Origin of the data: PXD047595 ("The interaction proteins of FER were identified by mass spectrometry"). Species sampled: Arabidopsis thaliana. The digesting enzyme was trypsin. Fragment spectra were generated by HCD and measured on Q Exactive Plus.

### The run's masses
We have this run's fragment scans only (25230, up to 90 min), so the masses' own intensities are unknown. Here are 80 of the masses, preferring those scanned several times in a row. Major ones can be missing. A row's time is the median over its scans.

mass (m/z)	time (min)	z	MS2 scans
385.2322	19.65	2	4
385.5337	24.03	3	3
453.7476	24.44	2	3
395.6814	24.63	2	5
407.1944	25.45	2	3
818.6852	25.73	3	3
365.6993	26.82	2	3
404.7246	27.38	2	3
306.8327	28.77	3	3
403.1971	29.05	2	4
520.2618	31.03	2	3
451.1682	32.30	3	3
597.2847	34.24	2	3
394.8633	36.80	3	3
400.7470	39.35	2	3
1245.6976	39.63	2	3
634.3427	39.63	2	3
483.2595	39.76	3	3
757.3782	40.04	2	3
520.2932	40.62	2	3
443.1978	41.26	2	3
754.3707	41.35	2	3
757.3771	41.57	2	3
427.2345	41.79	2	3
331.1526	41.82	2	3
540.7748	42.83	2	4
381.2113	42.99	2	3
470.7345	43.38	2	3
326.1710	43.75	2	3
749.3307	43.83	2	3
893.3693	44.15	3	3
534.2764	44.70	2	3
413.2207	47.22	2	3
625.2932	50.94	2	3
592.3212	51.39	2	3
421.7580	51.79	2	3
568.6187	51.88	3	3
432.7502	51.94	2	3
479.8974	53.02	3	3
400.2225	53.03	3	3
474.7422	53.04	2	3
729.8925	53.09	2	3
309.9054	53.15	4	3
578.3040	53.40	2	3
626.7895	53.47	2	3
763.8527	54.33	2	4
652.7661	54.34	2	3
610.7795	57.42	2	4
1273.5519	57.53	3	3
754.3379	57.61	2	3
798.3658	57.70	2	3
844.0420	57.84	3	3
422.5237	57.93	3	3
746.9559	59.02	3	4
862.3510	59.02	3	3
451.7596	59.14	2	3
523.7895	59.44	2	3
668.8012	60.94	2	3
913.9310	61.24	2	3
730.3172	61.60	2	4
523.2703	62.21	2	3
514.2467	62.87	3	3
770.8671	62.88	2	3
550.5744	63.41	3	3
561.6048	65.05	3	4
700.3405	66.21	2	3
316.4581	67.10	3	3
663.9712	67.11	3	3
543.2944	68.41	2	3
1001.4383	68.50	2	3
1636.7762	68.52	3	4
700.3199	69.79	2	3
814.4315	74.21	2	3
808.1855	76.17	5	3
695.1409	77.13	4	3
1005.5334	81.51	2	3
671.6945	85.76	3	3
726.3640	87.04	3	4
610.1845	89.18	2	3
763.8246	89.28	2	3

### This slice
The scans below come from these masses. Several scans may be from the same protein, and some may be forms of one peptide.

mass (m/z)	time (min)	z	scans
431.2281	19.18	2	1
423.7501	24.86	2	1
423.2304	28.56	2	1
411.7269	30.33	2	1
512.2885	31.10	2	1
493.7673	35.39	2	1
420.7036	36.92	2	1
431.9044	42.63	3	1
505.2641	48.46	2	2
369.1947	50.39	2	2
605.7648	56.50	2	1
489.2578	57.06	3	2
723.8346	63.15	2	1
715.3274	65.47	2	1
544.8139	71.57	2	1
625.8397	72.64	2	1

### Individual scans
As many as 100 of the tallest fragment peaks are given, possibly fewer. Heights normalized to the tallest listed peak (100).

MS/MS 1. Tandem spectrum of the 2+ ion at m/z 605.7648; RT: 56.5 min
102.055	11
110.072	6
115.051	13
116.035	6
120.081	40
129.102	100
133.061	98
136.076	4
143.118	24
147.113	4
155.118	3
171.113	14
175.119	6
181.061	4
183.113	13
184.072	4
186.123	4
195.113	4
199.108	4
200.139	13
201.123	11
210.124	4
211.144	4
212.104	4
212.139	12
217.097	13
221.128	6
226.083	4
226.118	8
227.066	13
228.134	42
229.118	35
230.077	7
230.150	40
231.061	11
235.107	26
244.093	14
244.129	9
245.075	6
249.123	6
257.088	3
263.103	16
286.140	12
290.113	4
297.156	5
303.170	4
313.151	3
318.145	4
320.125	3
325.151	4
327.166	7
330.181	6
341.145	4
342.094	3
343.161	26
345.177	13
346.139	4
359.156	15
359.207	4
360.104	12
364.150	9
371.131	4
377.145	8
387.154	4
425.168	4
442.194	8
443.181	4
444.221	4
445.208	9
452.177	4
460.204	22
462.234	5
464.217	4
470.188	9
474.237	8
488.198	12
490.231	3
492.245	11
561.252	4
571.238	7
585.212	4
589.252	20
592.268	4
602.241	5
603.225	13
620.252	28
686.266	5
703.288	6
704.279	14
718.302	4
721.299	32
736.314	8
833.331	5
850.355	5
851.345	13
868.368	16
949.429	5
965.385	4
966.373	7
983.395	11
Plausible peptides:
  GGLDFTKDDEN (prob. 0.99)
From: Ribulose bisphosphate carboxylase large chain (rbcL, O03042)
Matched peaks: y1 at 133.061; y5 at 620.252; y6 at 721.299; y7 at 868.368; y8 at 983.395; b2 at 115.051; b3 at 228.134; b4 at 343.161; b5 at 490.231; b9 at 949.429; y1-NH3 at 116.035; y2-H2O at 244.093; y2-NH3 at 245.075; y3-NH3 at 360.104; y5-H2O at 602.241; y5-NH3 at 603.225; y6-H2O at 703.288; y6-NH3 at 704.279; y7-H2O at 850.355; y7-NH3 at 851.345; y8-H2O at 965.385; y8-NH3 at 966.373; b3-H2O at 210.124; b4-H2O at 325.151; a3 at 200.139; a5 at 462.234; internal GLD at 286.140; internal TKD-H2O at 327.166; internal TKD at 345.177; internal DFT-H2O at 346.139; internal KDD at 359.156; internal DFT at 364.150; internal TKDD at 460.204; internal KDDE at 488.198; internal DFTK at 492.245; imm(E) at 102.055; imm(F) at 120.081

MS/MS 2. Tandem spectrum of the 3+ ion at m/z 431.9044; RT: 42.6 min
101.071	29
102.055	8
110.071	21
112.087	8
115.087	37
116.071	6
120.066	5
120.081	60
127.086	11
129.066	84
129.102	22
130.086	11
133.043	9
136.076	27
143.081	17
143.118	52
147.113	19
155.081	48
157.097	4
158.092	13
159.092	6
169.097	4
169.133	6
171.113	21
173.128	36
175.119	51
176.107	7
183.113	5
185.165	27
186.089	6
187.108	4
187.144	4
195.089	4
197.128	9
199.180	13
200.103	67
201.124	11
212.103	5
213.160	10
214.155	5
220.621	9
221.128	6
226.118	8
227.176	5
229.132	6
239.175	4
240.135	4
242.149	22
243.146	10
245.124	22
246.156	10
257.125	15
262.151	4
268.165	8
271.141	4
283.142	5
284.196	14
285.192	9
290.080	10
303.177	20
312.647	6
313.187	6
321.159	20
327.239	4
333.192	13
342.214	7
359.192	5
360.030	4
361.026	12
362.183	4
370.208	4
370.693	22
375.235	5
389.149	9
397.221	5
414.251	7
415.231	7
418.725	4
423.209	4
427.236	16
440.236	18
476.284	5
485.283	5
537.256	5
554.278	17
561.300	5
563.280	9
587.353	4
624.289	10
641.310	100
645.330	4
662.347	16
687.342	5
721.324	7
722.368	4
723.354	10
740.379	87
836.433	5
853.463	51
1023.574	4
Plausible peptides:
  AGAAGIIVSNHGAR (prob. 0.99)
From: Glycolate oxidase 1 (GLO1, Q9LRR9) (or a close relative)
Matched peaks: y1 at 175.119; y2 at 246.156; y3 at 303.177; y4 at 440.236; y4²⁺ at 220.621; y5 at 554.278; y6 at 641.310; y6²⁺ at 321.159; y7 at 740.379; y7²⁺ at 370.693; y8 at 853.463; y8²⁺ at 427.236; y10 at 1023.574; b2 at 129.066; b3 at 200.103; b4 at 271.141; y1-NH3 at 158.092; y2-NH3 at 229.132; y4-NH3 at 423.209; y5-NH3 at 537.256; y6-NH3 at 624.289; y6-NH3²⁺ at 312.647; y7-H2O at 722.368; y7-NH3 at 723.354; y7-NH3²⁺ at 362.183; y8-NH3 at 836.433; y8-NH3²⁺ at 418.725; a2 at 101.071; a4 at 243.146; internal AA-CO at 115.087; internal AA at 143.081; internal GI-CO at 143.118; internal VS-H2O at 169.097; internal GI at 171.113; internal IV-CO at 185.165; internal VS at 187.108; internal HG at 195.089; internal II-CO at 199.180; internal IV at 213.160; internal II at 227.176; internal AGI at 242.149; internal GAAG at 257.125; internal GII at 284.196; internal AAGI at 313.187; imm(H) at 110.071; imm(R-NH3) at 112.087

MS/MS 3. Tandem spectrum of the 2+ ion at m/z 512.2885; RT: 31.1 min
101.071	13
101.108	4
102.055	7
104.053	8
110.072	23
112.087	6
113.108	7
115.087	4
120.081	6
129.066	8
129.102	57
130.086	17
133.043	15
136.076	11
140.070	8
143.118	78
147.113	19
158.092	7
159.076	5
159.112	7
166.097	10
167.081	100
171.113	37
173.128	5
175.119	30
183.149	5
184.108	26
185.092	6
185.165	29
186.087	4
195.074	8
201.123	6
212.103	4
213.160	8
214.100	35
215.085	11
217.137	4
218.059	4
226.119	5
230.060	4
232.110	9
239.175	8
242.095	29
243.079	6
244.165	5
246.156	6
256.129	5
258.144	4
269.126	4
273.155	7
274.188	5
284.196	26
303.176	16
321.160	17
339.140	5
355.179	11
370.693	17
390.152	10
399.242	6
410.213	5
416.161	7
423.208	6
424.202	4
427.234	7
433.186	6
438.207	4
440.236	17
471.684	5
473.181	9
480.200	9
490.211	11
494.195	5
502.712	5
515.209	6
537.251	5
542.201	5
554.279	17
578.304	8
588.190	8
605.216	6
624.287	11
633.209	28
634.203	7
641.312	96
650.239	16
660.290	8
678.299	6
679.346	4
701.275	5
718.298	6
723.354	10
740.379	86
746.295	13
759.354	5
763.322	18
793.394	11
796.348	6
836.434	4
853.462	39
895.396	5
Against scan 2, the neutral mass is about 270.13 Da lighter. Shared peaks include scan 2's y4, y5, y6, y6²⁺, y7, y7²⁺, y8 and y8²⁺.
Plausible peptides:
  GIIVSNHGAR (prob. 0.99)
From: Glycolate oxidase 1 (GLO1, Q9LRR9) (or a close relative)
Matched peaks: y1 at 175.119; y2 at 246.156; y3 at 303.176; y4 at 440.236; y5 at 554.279; y6 at 641.312; y6²⁺ at 321.160; y7 at 740.379; y7²⁺ at 370.693; y8 at 853.462; y8²⁺ at 427.234; b2 at 171.113; b3 at 284.196; y1-NH3 at 158.092; y4-NH3 at 423.208; y5-NH3 at 537.251; y5-NH3²⁺ at 269.126; y6-NH3 at 624.287; y7-NH3 at 723.354; y8-NH3 at 836.434; a2 at 143.118; internal GA-CO at 101.071; internal GA at 129.066; internal IV-CO at 185.165; internal IV at 213.160; internal SNH at 339.140; internal VSNH at 438.207; imm(H) at 110.072; imm(R-NH3) at 112.087

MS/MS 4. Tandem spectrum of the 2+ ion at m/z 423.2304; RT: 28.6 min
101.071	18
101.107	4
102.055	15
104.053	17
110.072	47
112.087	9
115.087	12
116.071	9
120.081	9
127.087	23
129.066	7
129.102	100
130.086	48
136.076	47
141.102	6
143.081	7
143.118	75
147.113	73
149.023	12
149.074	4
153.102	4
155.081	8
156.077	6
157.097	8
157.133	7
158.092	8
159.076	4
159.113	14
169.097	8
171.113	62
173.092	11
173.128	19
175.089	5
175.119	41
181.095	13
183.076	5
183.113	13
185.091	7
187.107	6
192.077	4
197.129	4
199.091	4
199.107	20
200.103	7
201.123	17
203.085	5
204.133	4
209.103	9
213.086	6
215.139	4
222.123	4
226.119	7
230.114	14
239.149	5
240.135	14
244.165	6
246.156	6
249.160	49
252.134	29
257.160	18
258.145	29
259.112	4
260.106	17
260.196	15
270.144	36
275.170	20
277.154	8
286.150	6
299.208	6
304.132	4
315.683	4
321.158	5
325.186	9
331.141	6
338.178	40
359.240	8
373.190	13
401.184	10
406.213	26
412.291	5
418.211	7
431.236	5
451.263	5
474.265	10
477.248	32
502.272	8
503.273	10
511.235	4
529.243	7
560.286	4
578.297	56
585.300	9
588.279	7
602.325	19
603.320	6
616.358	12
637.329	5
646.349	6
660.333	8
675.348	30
Plausible peptides:
  VAPTAMQK (prob. 0.99)
From: Glycolate oxidase 1 (GLO1, Q9LRR9)
Matched peaks: y1 at 147.113; y2 at 275.170; y3 at 406.213; y4 at 477.248; y5 at 578.297; y6 at 675.348; y6²⁺ at 338.178; b2 at 171.113; y1-H2O at 129.102; y1-NH3 at 130.086; y2-H2O at 257.160; y2-NH3 at 258.145; y5-H2O at 560.286; b2-H2O at 153.102; a2 at 143.118; internal APT-H2O at 252.134; internal APT at 270.144; internal TAM at 304.132; internal AMQ at 331.141; internal PTAM at 401.184; internal PTAMQ at 529.243; imm(Q) at 101.071; imm(K) at 101.107; imm(M) at 104.053

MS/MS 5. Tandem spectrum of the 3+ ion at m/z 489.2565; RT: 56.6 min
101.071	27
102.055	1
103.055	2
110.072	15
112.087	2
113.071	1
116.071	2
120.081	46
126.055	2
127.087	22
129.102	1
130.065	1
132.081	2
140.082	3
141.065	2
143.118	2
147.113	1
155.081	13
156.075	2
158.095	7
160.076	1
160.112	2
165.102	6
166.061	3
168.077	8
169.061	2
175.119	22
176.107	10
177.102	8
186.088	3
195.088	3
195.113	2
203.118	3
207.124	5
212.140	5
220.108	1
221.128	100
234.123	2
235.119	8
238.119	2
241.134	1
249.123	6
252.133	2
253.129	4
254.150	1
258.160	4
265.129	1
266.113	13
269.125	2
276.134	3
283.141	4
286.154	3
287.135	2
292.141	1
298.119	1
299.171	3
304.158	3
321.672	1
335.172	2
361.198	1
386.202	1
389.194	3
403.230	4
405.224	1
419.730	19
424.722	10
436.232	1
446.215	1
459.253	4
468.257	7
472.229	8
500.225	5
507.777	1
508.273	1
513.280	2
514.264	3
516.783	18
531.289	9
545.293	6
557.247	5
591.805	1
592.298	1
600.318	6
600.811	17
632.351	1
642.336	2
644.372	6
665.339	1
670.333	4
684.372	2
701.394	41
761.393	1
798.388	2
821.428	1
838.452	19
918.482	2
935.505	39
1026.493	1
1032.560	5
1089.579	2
Plausible peptides:
  TFQGPPHGIQVER (prob. 0.99)
From: Ribulose bisphosphate carboxylase large chain (rbcL, O03042)
Matched peaks: y1 at 175.119; y2 at 304.158; y3 at 403.230; y4 at 531.289; y5 at 644.372; y6 at 701.394; y7 at 838.452; y7²⁺ at 419.730; y8 at 935.505; y8²⁺ at 468.257; y9 at 1032.560; y9²⁺ at 516.783; y10 at 1089.579; y10²⁺ at 545.293; b2 at 249.123; y1-NH3 at 158.095; y2-H2O at 286.154; y2-NH3 at 287.135; y3-NH3 at 386.202; y4-H2O at 513.280; y4-NH3 at 514.264; y6-NH3 at 684.372; y7-NH3 at 821.428; y8-NH3 at 918.482; y8-H2O²⁺ at 459.253; y9-H2O²⁺ at 507.777; y9-NH3²⁺ at 508.273; y11-H2O²⁺ at 600.318; y11-NH3²⁺ at 600.811; a2 at 221.128; internal GP-CO at 127.087; internal GP at 155.081; internal QG at 186.088; internal HG at 195.088; internal PP at 195.113; internal PH-CO at 207.124; internal PH at 235.119; internal GPP at 252.133; internal FQ at 276.134; internal QGP at 283.141; internal PHG at 292.141; internal GIQ at 299.171; internal GPPH at 389.194; internal PHGI at 405.224; internal HGIQ at 436.232; internal PHGIQV at 632.351; imm(Q) at 101.071; imm(E) at 102.055; imm(H) at 110.072; imm(R-NH3) at 112.087; imm(F) at 120.081

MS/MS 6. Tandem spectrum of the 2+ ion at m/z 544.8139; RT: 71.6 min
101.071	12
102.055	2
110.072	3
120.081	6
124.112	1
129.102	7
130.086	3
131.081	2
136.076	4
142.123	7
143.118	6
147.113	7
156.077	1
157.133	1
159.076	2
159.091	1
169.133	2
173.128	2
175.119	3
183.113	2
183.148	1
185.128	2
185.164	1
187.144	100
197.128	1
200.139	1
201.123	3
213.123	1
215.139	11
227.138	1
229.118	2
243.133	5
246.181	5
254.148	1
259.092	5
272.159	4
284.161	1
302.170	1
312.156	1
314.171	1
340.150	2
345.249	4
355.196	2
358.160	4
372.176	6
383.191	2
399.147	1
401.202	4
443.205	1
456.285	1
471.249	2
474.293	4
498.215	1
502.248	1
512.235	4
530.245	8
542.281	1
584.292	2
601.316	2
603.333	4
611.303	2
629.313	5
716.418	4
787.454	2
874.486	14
Plausible peptides:
  TISALEEVVK (prob. 0.99)
From: Glycolate oxidase 1 (GLO1, Q9LRR9) (or a close relative)
Matched peaks: y1 at 147.113; y2 at 246.181; y3 at 345.249; y4 at 474.293; y5 at 603.333; y6 at 716.418; y7 at 787.454; y8 at 874.486; b2 at 215.139; b3 at 302.170; y1-H2O at 129.102; y1-NH3 at 130.086; y4-H2O at 456.285; b2-H2O at 197.128; b3-H2O at 284.161; b4-H2O at 355.196; a2 at 187.144; internal SA-CO at 131.081; internal AL-CO at 157.133; internal SA at 159.076; internal IS-CO at 173.128; internal IS-H2O at 183.113; internal AL at 185.128; internal IS at 201.123; internal EV at 229.118; internal LE at 243.133; internal ISA-H2O at 254.148; internal EE at 259.092; internal ISA at 272.159; internal ALE at 314.171; internal EEV-H2O at 340.150; internal EEV at 358.160; internal LEE at 372.176; internal SALE at 401.202; imm(E) at 102.055

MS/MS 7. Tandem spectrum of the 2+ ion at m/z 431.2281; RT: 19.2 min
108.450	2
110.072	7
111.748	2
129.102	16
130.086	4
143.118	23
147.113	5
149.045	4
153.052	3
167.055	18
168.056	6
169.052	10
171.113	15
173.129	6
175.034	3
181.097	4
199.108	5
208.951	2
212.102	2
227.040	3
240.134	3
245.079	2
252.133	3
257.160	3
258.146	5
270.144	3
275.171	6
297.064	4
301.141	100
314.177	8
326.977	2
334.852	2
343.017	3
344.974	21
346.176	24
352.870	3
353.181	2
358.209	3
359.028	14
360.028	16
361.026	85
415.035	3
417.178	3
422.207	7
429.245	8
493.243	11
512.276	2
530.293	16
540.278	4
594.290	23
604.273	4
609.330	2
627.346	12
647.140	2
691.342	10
Against scan 4, the neutral mass is about 16.00 Da heavier. Shared peaks include that scan's b2, y1 and y2. Shifted by that mass, divided by the ion's charge: that scan's y3 to 422.207, y4 to 493.243, y5 to 594.290, y6 to 691.342, y6²⁺ to 346.176.
Plausible peptides:
  VAPTAM(+15.99)QK (prob. 0.99)
From: Glycolate oxidase 1 (GLO1, Q9LRR9)
Matched peaks: y1 at 147.113; y2 at 275.171; y3 at 422.207; y4 at 493.243; y5 at 594.290; y6 at 691.342; y6²⁺ at 346.176; b2 at 171.113; y1-H2O at 129.102; y1-NH3 at 130.086; y2-H2O at 257.160; y2-NH3 at 258.146; y3-CH4SO at 358.209; y4-CH4SO at 429.245; y5-CH4SO at 530.293; y6-CH4SO at 627.346; y6-CH4SO²⁺ at 314.177; a2 at 143.118; internal APT-H2O at 252.133; internal APT at 270.144; internal PTAM(+15.99) at 417.178

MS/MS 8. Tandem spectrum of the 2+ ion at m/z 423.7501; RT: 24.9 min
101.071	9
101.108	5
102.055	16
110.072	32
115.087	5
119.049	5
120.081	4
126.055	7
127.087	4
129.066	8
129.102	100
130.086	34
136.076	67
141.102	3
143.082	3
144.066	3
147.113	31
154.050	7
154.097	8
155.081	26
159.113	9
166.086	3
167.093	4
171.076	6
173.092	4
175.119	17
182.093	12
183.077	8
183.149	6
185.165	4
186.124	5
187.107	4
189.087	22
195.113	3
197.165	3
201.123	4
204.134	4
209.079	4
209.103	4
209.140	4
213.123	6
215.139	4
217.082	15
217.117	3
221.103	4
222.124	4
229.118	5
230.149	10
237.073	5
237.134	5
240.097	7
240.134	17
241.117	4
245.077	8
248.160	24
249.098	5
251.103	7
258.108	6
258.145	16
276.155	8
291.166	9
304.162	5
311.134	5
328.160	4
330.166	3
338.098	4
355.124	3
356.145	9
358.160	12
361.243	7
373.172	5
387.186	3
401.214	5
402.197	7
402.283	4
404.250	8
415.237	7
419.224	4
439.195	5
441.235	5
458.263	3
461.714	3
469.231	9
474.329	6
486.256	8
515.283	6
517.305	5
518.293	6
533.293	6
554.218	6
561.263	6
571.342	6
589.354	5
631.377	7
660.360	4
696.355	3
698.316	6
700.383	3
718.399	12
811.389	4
Plausible peptides:
  KEDIITK (prob. 0.99)
From: DEK domain-containing chromatin-associated protein 3 (DEK3, Q9SUA1)
Matched peaks: y1 at 147.113; y2 at 248.160; y3 at 361.243; y4 at 474.329; y5 at 589.354; y6 at 718.399; b2 at 258.145; b3 at 373.172; b4 at 486.256; b6 at 700.383; y1-H2O at 129.102; y1-NH3 at 130.086; y5-H2O at 571.342; b2-H2O at 240.134; b2-NH3 at 241.117; b3-NH3 at 356.145; b4-NH3 at 469.231; b5-H2O²⁺ at 291.166; a1 at 101.108; a2 at 230.149; a4 at 458.263; prec-NH3²⁺ at 415.237; internal EDI at 358.160; imm(E) at 102.055

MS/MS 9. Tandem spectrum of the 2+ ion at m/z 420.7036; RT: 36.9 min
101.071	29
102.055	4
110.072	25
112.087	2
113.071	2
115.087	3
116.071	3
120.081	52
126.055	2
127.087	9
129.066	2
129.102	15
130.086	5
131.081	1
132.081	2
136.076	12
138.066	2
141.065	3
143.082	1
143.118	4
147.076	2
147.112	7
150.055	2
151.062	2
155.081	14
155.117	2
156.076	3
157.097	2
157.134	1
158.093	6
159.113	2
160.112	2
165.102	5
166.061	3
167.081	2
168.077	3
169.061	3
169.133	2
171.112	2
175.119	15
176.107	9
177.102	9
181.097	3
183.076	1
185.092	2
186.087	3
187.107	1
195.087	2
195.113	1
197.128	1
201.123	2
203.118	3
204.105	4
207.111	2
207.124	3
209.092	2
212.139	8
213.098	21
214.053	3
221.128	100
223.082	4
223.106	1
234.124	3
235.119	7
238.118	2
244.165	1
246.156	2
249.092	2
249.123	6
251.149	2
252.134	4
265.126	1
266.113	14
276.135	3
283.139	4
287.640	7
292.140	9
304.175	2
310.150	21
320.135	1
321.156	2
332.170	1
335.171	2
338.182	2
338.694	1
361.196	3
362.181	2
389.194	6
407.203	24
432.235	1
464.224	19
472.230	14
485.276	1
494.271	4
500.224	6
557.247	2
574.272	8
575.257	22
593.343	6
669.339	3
Compared with scan 5, the neutral mass is about 625.36 Da lighter. The peaks in common include scan 5's b2. Moved by the same mass, divided by the ion's charge: scan 5's y7 to 213.098 (y2 here), y8 to 310.150 (y3 here), y9 to 407.203 (y4 here), y9²⁺ to 204.105 (y4²⁺ here), y10 to 464.224 (y5 here).
Plausible peptides:
  TFQGPPHG (prob. 0.98)
From: Ribulose bisphosphate carboxylase large chain (rbcL, O03042)
Matched peaks: y2 at 213.098; y3 at 310.150; y4 at 407.203; y4²⁺ at 204.105; y5 at 464.224; b2 at 249.123; y2-H2O at 195.087; y3-H2O at 292.140; y4-H2O at 389.194; y6-NH3 at 575.257; a2 at 221.128; internal GP-CO at 127.087; internal GP at 155.081; internal QG-CO at 158.093; internal QG at 186.087; internal PP at 195.113; internal PH-CO at 207.124; internal PH at 235.119; internal GPP at 252.134; internal FQ at 276.135; internal QGP at 283.139; internal PPH at 332.170; imm(Q) at 101.071; imm(H) at 110.072; imm(F) at 120.081

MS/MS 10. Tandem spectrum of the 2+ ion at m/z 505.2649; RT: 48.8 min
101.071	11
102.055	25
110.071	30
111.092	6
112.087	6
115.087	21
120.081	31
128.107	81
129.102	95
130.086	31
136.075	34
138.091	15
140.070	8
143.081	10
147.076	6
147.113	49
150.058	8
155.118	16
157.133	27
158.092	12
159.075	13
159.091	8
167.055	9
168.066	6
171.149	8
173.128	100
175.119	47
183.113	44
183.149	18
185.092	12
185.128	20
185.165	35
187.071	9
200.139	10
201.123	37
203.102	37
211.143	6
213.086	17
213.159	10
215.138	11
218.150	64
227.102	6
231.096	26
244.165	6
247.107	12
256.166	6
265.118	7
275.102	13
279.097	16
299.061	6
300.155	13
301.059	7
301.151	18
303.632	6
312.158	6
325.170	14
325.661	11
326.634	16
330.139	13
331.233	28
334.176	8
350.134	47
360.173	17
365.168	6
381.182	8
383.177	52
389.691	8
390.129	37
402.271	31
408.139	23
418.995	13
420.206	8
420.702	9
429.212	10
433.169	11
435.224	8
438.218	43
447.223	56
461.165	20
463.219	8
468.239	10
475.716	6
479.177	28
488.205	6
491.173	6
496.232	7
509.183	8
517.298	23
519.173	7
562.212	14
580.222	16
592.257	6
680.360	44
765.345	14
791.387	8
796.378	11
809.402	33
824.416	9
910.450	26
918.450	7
Plausible peptides:
  VTEYDAIAK (prob. 0.99)
From: Glycolate oxidase 1 (GLO1, Q9LRR9) (or a close relative)
Matched peaks: y1 at 147.113; y2 at 218.150; y3 at 331.233; y4 at 402.271; y5 at 517.298; y6 at 680.360; y7 at 809.402; y8 at 910.450; b2 at 201.123; y1-H2O at 129.102; y1-NH3 at 130.086; y2-H2O at 200.139; y7-H2O at 791.387; b2-H2O at 183.113; b3-H2O at 312.158; a2 at 173.128; internal AIA at 256.166; internal DAI at 300.155; internal YDA at 350.134; internal EYD-H2O at 390.129; internal EYD at 408.139; internal YDAI at 463.219; internal EYDA at 479.177; internal TEYD at 509.183; imm(E) at 102.055; imm(Y) at 136.075

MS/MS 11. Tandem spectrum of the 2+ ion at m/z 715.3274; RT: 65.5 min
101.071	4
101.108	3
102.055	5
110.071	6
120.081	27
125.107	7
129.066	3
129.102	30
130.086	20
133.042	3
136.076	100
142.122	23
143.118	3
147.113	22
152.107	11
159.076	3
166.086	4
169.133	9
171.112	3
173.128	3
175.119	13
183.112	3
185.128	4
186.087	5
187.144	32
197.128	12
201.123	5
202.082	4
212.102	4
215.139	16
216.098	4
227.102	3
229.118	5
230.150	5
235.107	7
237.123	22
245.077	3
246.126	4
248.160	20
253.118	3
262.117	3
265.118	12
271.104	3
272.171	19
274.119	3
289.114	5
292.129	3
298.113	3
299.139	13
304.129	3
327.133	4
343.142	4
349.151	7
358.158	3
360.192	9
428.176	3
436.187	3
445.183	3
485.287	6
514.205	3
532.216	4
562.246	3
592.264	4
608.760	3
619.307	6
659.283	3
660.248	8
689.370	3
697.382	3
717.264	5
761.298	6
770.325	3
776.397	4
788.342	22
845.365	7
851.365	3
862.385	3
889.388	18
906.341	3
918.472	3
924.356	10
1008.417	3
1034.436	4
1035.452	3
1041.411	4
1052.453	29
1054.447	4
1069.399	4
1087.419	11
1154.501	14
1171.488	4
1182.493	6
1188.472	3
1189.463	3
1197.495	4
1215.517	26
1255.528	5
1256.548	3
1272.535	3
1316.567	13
Plausible peptides:
  LTYYTPEYETK with a sodium ion in place of a proton (+21.982 Da) (unlocalised) (prob. 0.90)
From: Ribulose bisphosphate carboxylase large chain (rbcL, O03042)
Matched peaks: y1 at 147.113; y2 at 248.160; y4 at 562.246; y6 at 788.342; y7 at 889.388; y8 at 1052.453; y9 at 1215.517; y10 at 1316.567; b2 at 215.139; b9 at 1182.493; y1-H2O at 129.102; y1-NH3 at 130.086; y2-H2O at 230.150; y6-H2O at 770.325; y8-H2O at 1034.436; y9-H2O at 1197.495; b2-H2O at 197.128; b3-H2O at 360.192; a2 at 187.144; a9 at 1154.501; internal PE at 227.102; internal TY-CO at 237.123; internal TY at 265.118; internal YY-CO at 299.139; internal YY at 327.133; imm(K) at 101.108; imm(E) at 102.055; imm(Y) at 136.076

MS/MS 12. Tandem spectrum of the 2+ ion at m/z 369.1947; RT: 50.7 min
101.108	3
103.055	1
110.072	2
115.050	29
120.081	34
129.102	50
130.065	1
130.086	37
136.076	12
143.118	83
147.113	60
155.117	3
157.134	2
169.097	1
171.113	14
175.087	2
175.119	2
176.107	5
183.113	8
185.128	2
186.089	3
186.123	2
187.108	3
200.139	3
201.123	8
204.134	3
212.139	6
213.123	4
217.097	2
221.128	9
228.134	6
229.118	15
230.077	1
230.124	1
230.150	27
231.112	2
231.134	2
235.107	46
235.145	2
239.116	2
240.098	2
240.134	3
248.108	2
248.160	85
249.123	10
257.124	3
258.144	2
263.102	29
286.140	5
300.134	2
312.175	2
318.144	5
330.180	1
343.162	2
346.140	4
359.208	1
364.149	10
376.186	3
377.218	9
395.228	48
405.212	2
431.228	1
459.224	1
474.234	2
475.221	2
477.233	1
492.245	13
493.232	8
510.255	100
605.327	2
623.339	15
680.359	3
Relative to scan 1, the neutral mass is about 473.14 Da lighter. Recurring here: scan 1's b2, b3 and b4. Shifted by that mass: scan 1's y5 to 147.113 (y1 here), y6 to 248.160 (y2 here), y7 to 395.228 (y3 here), y8 to 510.255 (y4 here).
Plausible peptides:
  GGLDFTK (prob. 0.99)
From: Ribulose bisphosphate carboxylase large chain (rbcL, O03042)
Matched peaks: y1 at 147.113; y2 at 248.160; y3 at 395.228; y4 at 510.255; y5 at 623.339; y5²⁺ at 312.175; y6 at 680.359; b2 at 115.050; b3 at 228.134; b4 at 343.162; y1-H2O at 129.102; y1-NH3 at 130.086; y2-H2O at 230.150; y2-NH3 at 231.134; y3-H2O at 377.218; y4-H2O at 492.245; y4-NH3 at 493.232; y5-H2O at 605.327; a3 at 200.139; internal GL-CO at 143.118; internal GL at 171.113; internal LD-CO at 201.123; internal FT-CO at 221.128; internal LD at 229.118; internal FT-H2O at 231.112; internal DF-CO at 235.107; internal FT at 249.123; internal DF at 263.102; internal GLD at 286.140; internal DFT-H2O at 346.140; internal DFT at 364.149; internal LDF at 376.186; internal LDFT at 477.233; imm(K) at 101.108; imm(F) at 120.081

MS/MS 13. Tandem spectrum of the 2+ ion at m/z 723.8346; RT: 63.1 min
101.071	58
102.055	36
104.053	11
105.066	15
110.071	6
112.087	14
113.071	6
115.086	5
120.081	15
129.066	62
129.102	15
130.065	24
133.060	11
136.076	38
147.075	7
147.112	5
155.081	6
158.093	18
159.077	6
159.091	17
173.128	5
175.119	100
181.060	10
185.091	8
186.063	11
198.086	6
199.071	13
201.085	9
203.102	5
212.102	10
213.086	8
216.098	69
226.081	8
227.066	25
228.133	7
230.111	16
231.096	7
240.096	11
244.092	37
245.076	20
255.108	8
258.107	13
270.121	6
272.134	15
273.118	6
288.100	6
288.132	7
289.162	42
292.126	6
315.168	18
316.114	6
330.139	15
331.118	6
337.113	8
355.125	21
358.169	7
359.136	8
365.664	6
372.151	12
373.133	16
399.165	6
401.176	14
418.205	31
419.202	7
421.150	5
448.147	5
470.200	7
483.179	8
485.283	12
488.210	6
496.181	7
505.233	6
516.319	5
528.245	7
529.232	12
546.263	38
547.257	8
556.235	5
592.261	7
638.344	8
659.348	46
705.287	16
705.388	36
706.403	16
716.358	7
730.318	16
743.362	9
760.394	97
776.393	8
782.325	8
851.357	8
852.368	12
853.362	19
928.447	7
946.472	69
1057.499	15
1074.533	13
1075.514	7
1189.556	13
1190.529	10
Plausible peptides:
  GAEDQWTLQENR (prob. 0.99)
From: Glycolate oxidase 1 (GLO1, Q9LRR9) (or a close relative)
Matched peaks: y1 at 175.119; y2 at 289.162; y3 at 418.205; y4 at 546.263; y5 at 659.348; y6 at 760.394; y7 at 946.472; y8 at 1074.533; y9 at 1189.556; b2 at 129.066; b3 at 258.107; b4 at 373.133; y1-NH3 at 158.093; y2-NH3 at 272.134; y3-NH3 at 401.176; y4-NH3 at 529.232; y6-NH3 at 743.362; y8-NH3 at 1057.499; b3-H2O at 240.096; b4-H2O at 355.125; b5-H2O at 483.179; a2 at 101.071; a3 at 230.111; internal AE at 201.085; internal DQ-CO at 216.098; internal ED-H2O at 227.066; internal DQ at 244.092; internal ED at 245.076; internal WT-H2O at 270.121; internal WT at 288.132; internal AED at 316.114; internal QEN at 372.151; imm(E) at 102.055; imm(R-NH3) at 112.087; imm(W) at 159.091

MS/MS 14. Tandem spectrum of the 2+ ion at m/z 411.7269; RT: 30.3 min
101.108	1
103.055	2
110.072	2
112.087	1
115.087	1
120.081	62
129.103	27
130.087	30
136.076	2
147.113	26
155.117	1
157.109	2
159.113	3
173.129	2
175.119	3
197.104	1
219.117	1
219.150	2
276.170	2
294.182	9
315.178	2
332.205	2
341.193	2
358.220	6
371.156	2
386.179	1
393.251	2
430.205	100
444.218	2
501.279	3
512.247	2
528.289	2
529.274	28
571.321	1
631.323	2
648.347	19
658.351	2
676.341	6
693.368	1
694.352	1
Plausible peptides:
  RGTDVFK (prob. 0.98)
From: Glycolate oxidase 1 (GLO1, Q9LRR9) (or a close relative)
Matched peaks: y1 at 147.113; y2 at 294.182; y3 at 393.251; b3 at 315.178; b4 at 430.205; b5 at 529.274; b6 at 676.341; y1-H2O at 129.103; y1-NH3 at 130.087; y2-H2O at 276.170; b2-NH3 at 197.104; b5-NH3 at 512.247; a5 at 501.279; a6 at 648.347; imm(K) at 101.108; imm(R-NH3) at 112.087; imm(F) at 120.081

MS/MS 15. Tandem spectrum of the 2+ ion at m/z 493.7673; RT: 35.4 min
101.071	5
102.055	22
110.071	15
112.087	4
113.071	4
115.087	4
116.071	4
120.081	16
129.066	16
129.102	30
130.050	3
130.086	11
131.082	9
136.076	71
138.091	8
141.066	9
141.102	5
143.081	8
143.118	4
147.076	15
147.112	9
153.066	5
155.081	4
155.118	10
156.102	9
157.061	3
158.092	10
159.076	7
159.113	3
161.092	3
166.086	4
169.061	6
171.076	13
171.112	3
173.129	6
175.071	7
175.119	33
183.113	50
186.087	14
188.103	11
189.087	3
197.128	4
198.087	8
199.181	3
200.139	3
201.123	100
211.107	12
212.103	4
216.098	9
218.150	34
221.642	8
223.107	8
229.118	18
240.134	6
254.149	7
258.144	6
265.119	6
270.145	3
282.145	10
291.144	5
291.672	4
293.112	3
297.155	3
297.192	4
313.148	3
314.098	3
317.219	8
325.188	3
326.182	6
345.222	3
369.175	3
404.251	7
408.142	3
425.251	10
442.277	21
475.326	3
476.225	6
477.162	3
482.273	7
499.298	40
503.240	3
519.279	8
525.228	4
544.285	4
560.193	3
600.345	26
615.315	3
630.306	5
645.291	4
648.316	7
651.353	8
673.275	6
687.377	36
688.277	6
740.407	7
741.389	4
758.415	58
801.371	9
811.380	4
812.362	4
Plausible peptides:
  EVASTGPGIR (prob. 0.99)
From: Glycolate oxidase 1 (GLO1, Q9LRR9) (or a close relative)
Matched peaks: y1 at 175.119; y3 at 345.222; y4 at 442.277; y5 at 499.298; y6 at 600.345; y7 at 687.377; y8 at 758.415; b2 at 229.118; y1-NH3 at 158.092; y4-NH3 at 425.251; y5-NH3 at 482.273; y6-H2O²⁺ at 291.672; y8-H2O at 740.407; y8-NH3 at 741.389; b2-H2O at 211.107; b3-H2O at 282.145; b4-H2O at 369.175; a1 at 102.055; a2 at 201.123; internal GPG at 212.103; internal VAS-H2O at 240.134; internal VAS at 258.144; internal TGPG at 313.148; internal GPGI at 325.188; imm(R-NH3) at 112.087

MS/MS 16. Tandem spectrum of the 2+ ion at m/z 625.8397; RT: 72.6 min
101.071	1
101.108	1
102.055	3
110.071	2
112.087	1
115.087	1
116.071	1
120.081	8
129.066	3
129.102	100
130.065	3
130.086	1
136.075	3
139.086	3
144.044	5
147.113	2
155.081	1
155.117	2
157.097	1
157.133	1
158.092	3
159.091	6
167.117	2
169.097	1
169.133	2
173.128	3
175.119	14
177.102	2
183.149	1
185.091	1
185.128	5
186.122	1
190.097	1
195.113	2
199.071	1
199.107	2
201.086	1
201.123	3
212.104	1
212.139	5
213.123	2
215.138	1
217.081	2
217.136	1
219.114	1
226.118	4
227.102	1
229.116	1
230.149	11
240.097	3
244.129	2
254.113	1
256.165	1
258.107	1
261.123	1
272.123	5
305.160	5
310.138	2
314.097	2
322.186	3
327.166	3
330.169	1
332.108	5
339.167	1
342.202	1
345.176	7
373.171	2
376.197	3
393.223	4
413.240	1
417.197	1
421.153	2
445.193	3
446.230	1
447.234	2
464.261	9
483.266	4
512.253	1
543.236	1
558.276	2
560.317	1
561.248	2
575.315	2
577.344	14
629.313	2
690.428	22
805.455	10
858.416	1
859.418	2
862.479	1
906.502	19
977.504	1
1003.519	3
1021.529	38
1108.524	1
Plausible peptides:
  TKDTDILAAFR (prob. 0.99)
From: Ribulose bisphosphate carboxylase large chain (rbcL, O03042)
Matched peaks: y1 at 175.119; y2 at 322.186; y3 at 393.223; y4 at 464.261; y5 at 577.344; y6 at 690.428; y7 at 805.455; y8 at 906.502; y9 at 1021.529; y10²⁺ at 575.315; b2 at 230.149; b3 at 345.176; b5 at 561.248; y1-NH3 at 158.092; y2-NH3 at 305.160; y3-NH3 at 376.197; y4-NH3 at 447.234; y5-NH3 at 560.317; y9-H2O at 1003.519; b2-H2O at 212.139; b2-NH3 at 213.123; b3-H2O at 327.166; b5-H2O at 543.236; b5-H2O²⁺ at 272.123; internal LA-CO at 157.133; internal LA at 185.128; internal DT-H2O at 199.071; internal DI-CO at 201.123; internal DT at 217.081; internal AF at 219.114; internal DI at 229.116; internal KD at 244.129; internal LAA at 256.165; internal DTD-H2O at 314.097; internal DTD at 332.108; internal DIL at 342.202; internal DILA at 413.240; internal DTDI at 445.193; imm(K) at 101.108; imm(R-NH3) at 112.087; imm(F) at 120.081

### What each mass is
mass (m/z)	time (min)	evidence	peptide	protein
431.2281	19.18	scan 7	VAPTAM(+15.99)QK	GLO1
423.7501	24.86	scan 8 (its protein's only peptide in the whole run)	KEDIITK	DEK3 (rests on one peptide)
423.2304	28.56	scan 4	VAPTAMQK	GLO1
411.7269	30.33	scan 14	RGTDVFK	GLO1 (or a close relative)
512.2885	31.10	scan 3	GIIVSNHGAR	GLO1 (or a close relative)
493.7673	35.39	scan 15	EVASTGPGIR	GLO1 (or a close relative)
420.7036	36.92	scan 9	TFQGPPHG	rbcL
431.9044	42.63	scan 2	AGAAGIIVSNHGAR	GLO1 (or a close relative)
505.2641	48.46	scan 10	VTEYDAIAK	GLO1 (or a close relative)
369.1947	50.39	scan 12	GGLDFTK	rbcL
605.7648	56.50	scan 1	GGLDFTKDDEN	rbcL
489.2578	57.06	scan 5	TFQGPPHGIQVER	rbcL
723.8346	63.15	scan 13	GAEDQWTLQENR	GLO1 (or a close relative)
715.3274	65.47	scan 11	LTYYTPEYETK, carrying a sodium ion in place of a proton (+21.982 Da) at an undetermined site	rbcL
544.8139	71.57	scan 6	TISALEEVVK	GLO1 (or a close relative)
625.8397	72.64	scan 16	TKDTDILAAFR	rbcL

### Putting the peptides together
- Scans 1, 5, 9, 11, 12 and 16: 6 peptides of Ribulose bisphosphate carboxylase large chain (rbcL, O03042). These scans cover residues 22-41, 147-159 and 195-205 of its 479 residues.
- Scans 2, 3, 4, 6, 7, 10, 13, 14 and 15: 8 peptides of Glycolate oxidase 1 (GLO1, Q9LRR9). These scans cover residues 6-14, 28-39, 75-82, 115-124, 244-257, 265-274 and 290-296 of its 367 residues. 7 of the peptides could also come from a close relative.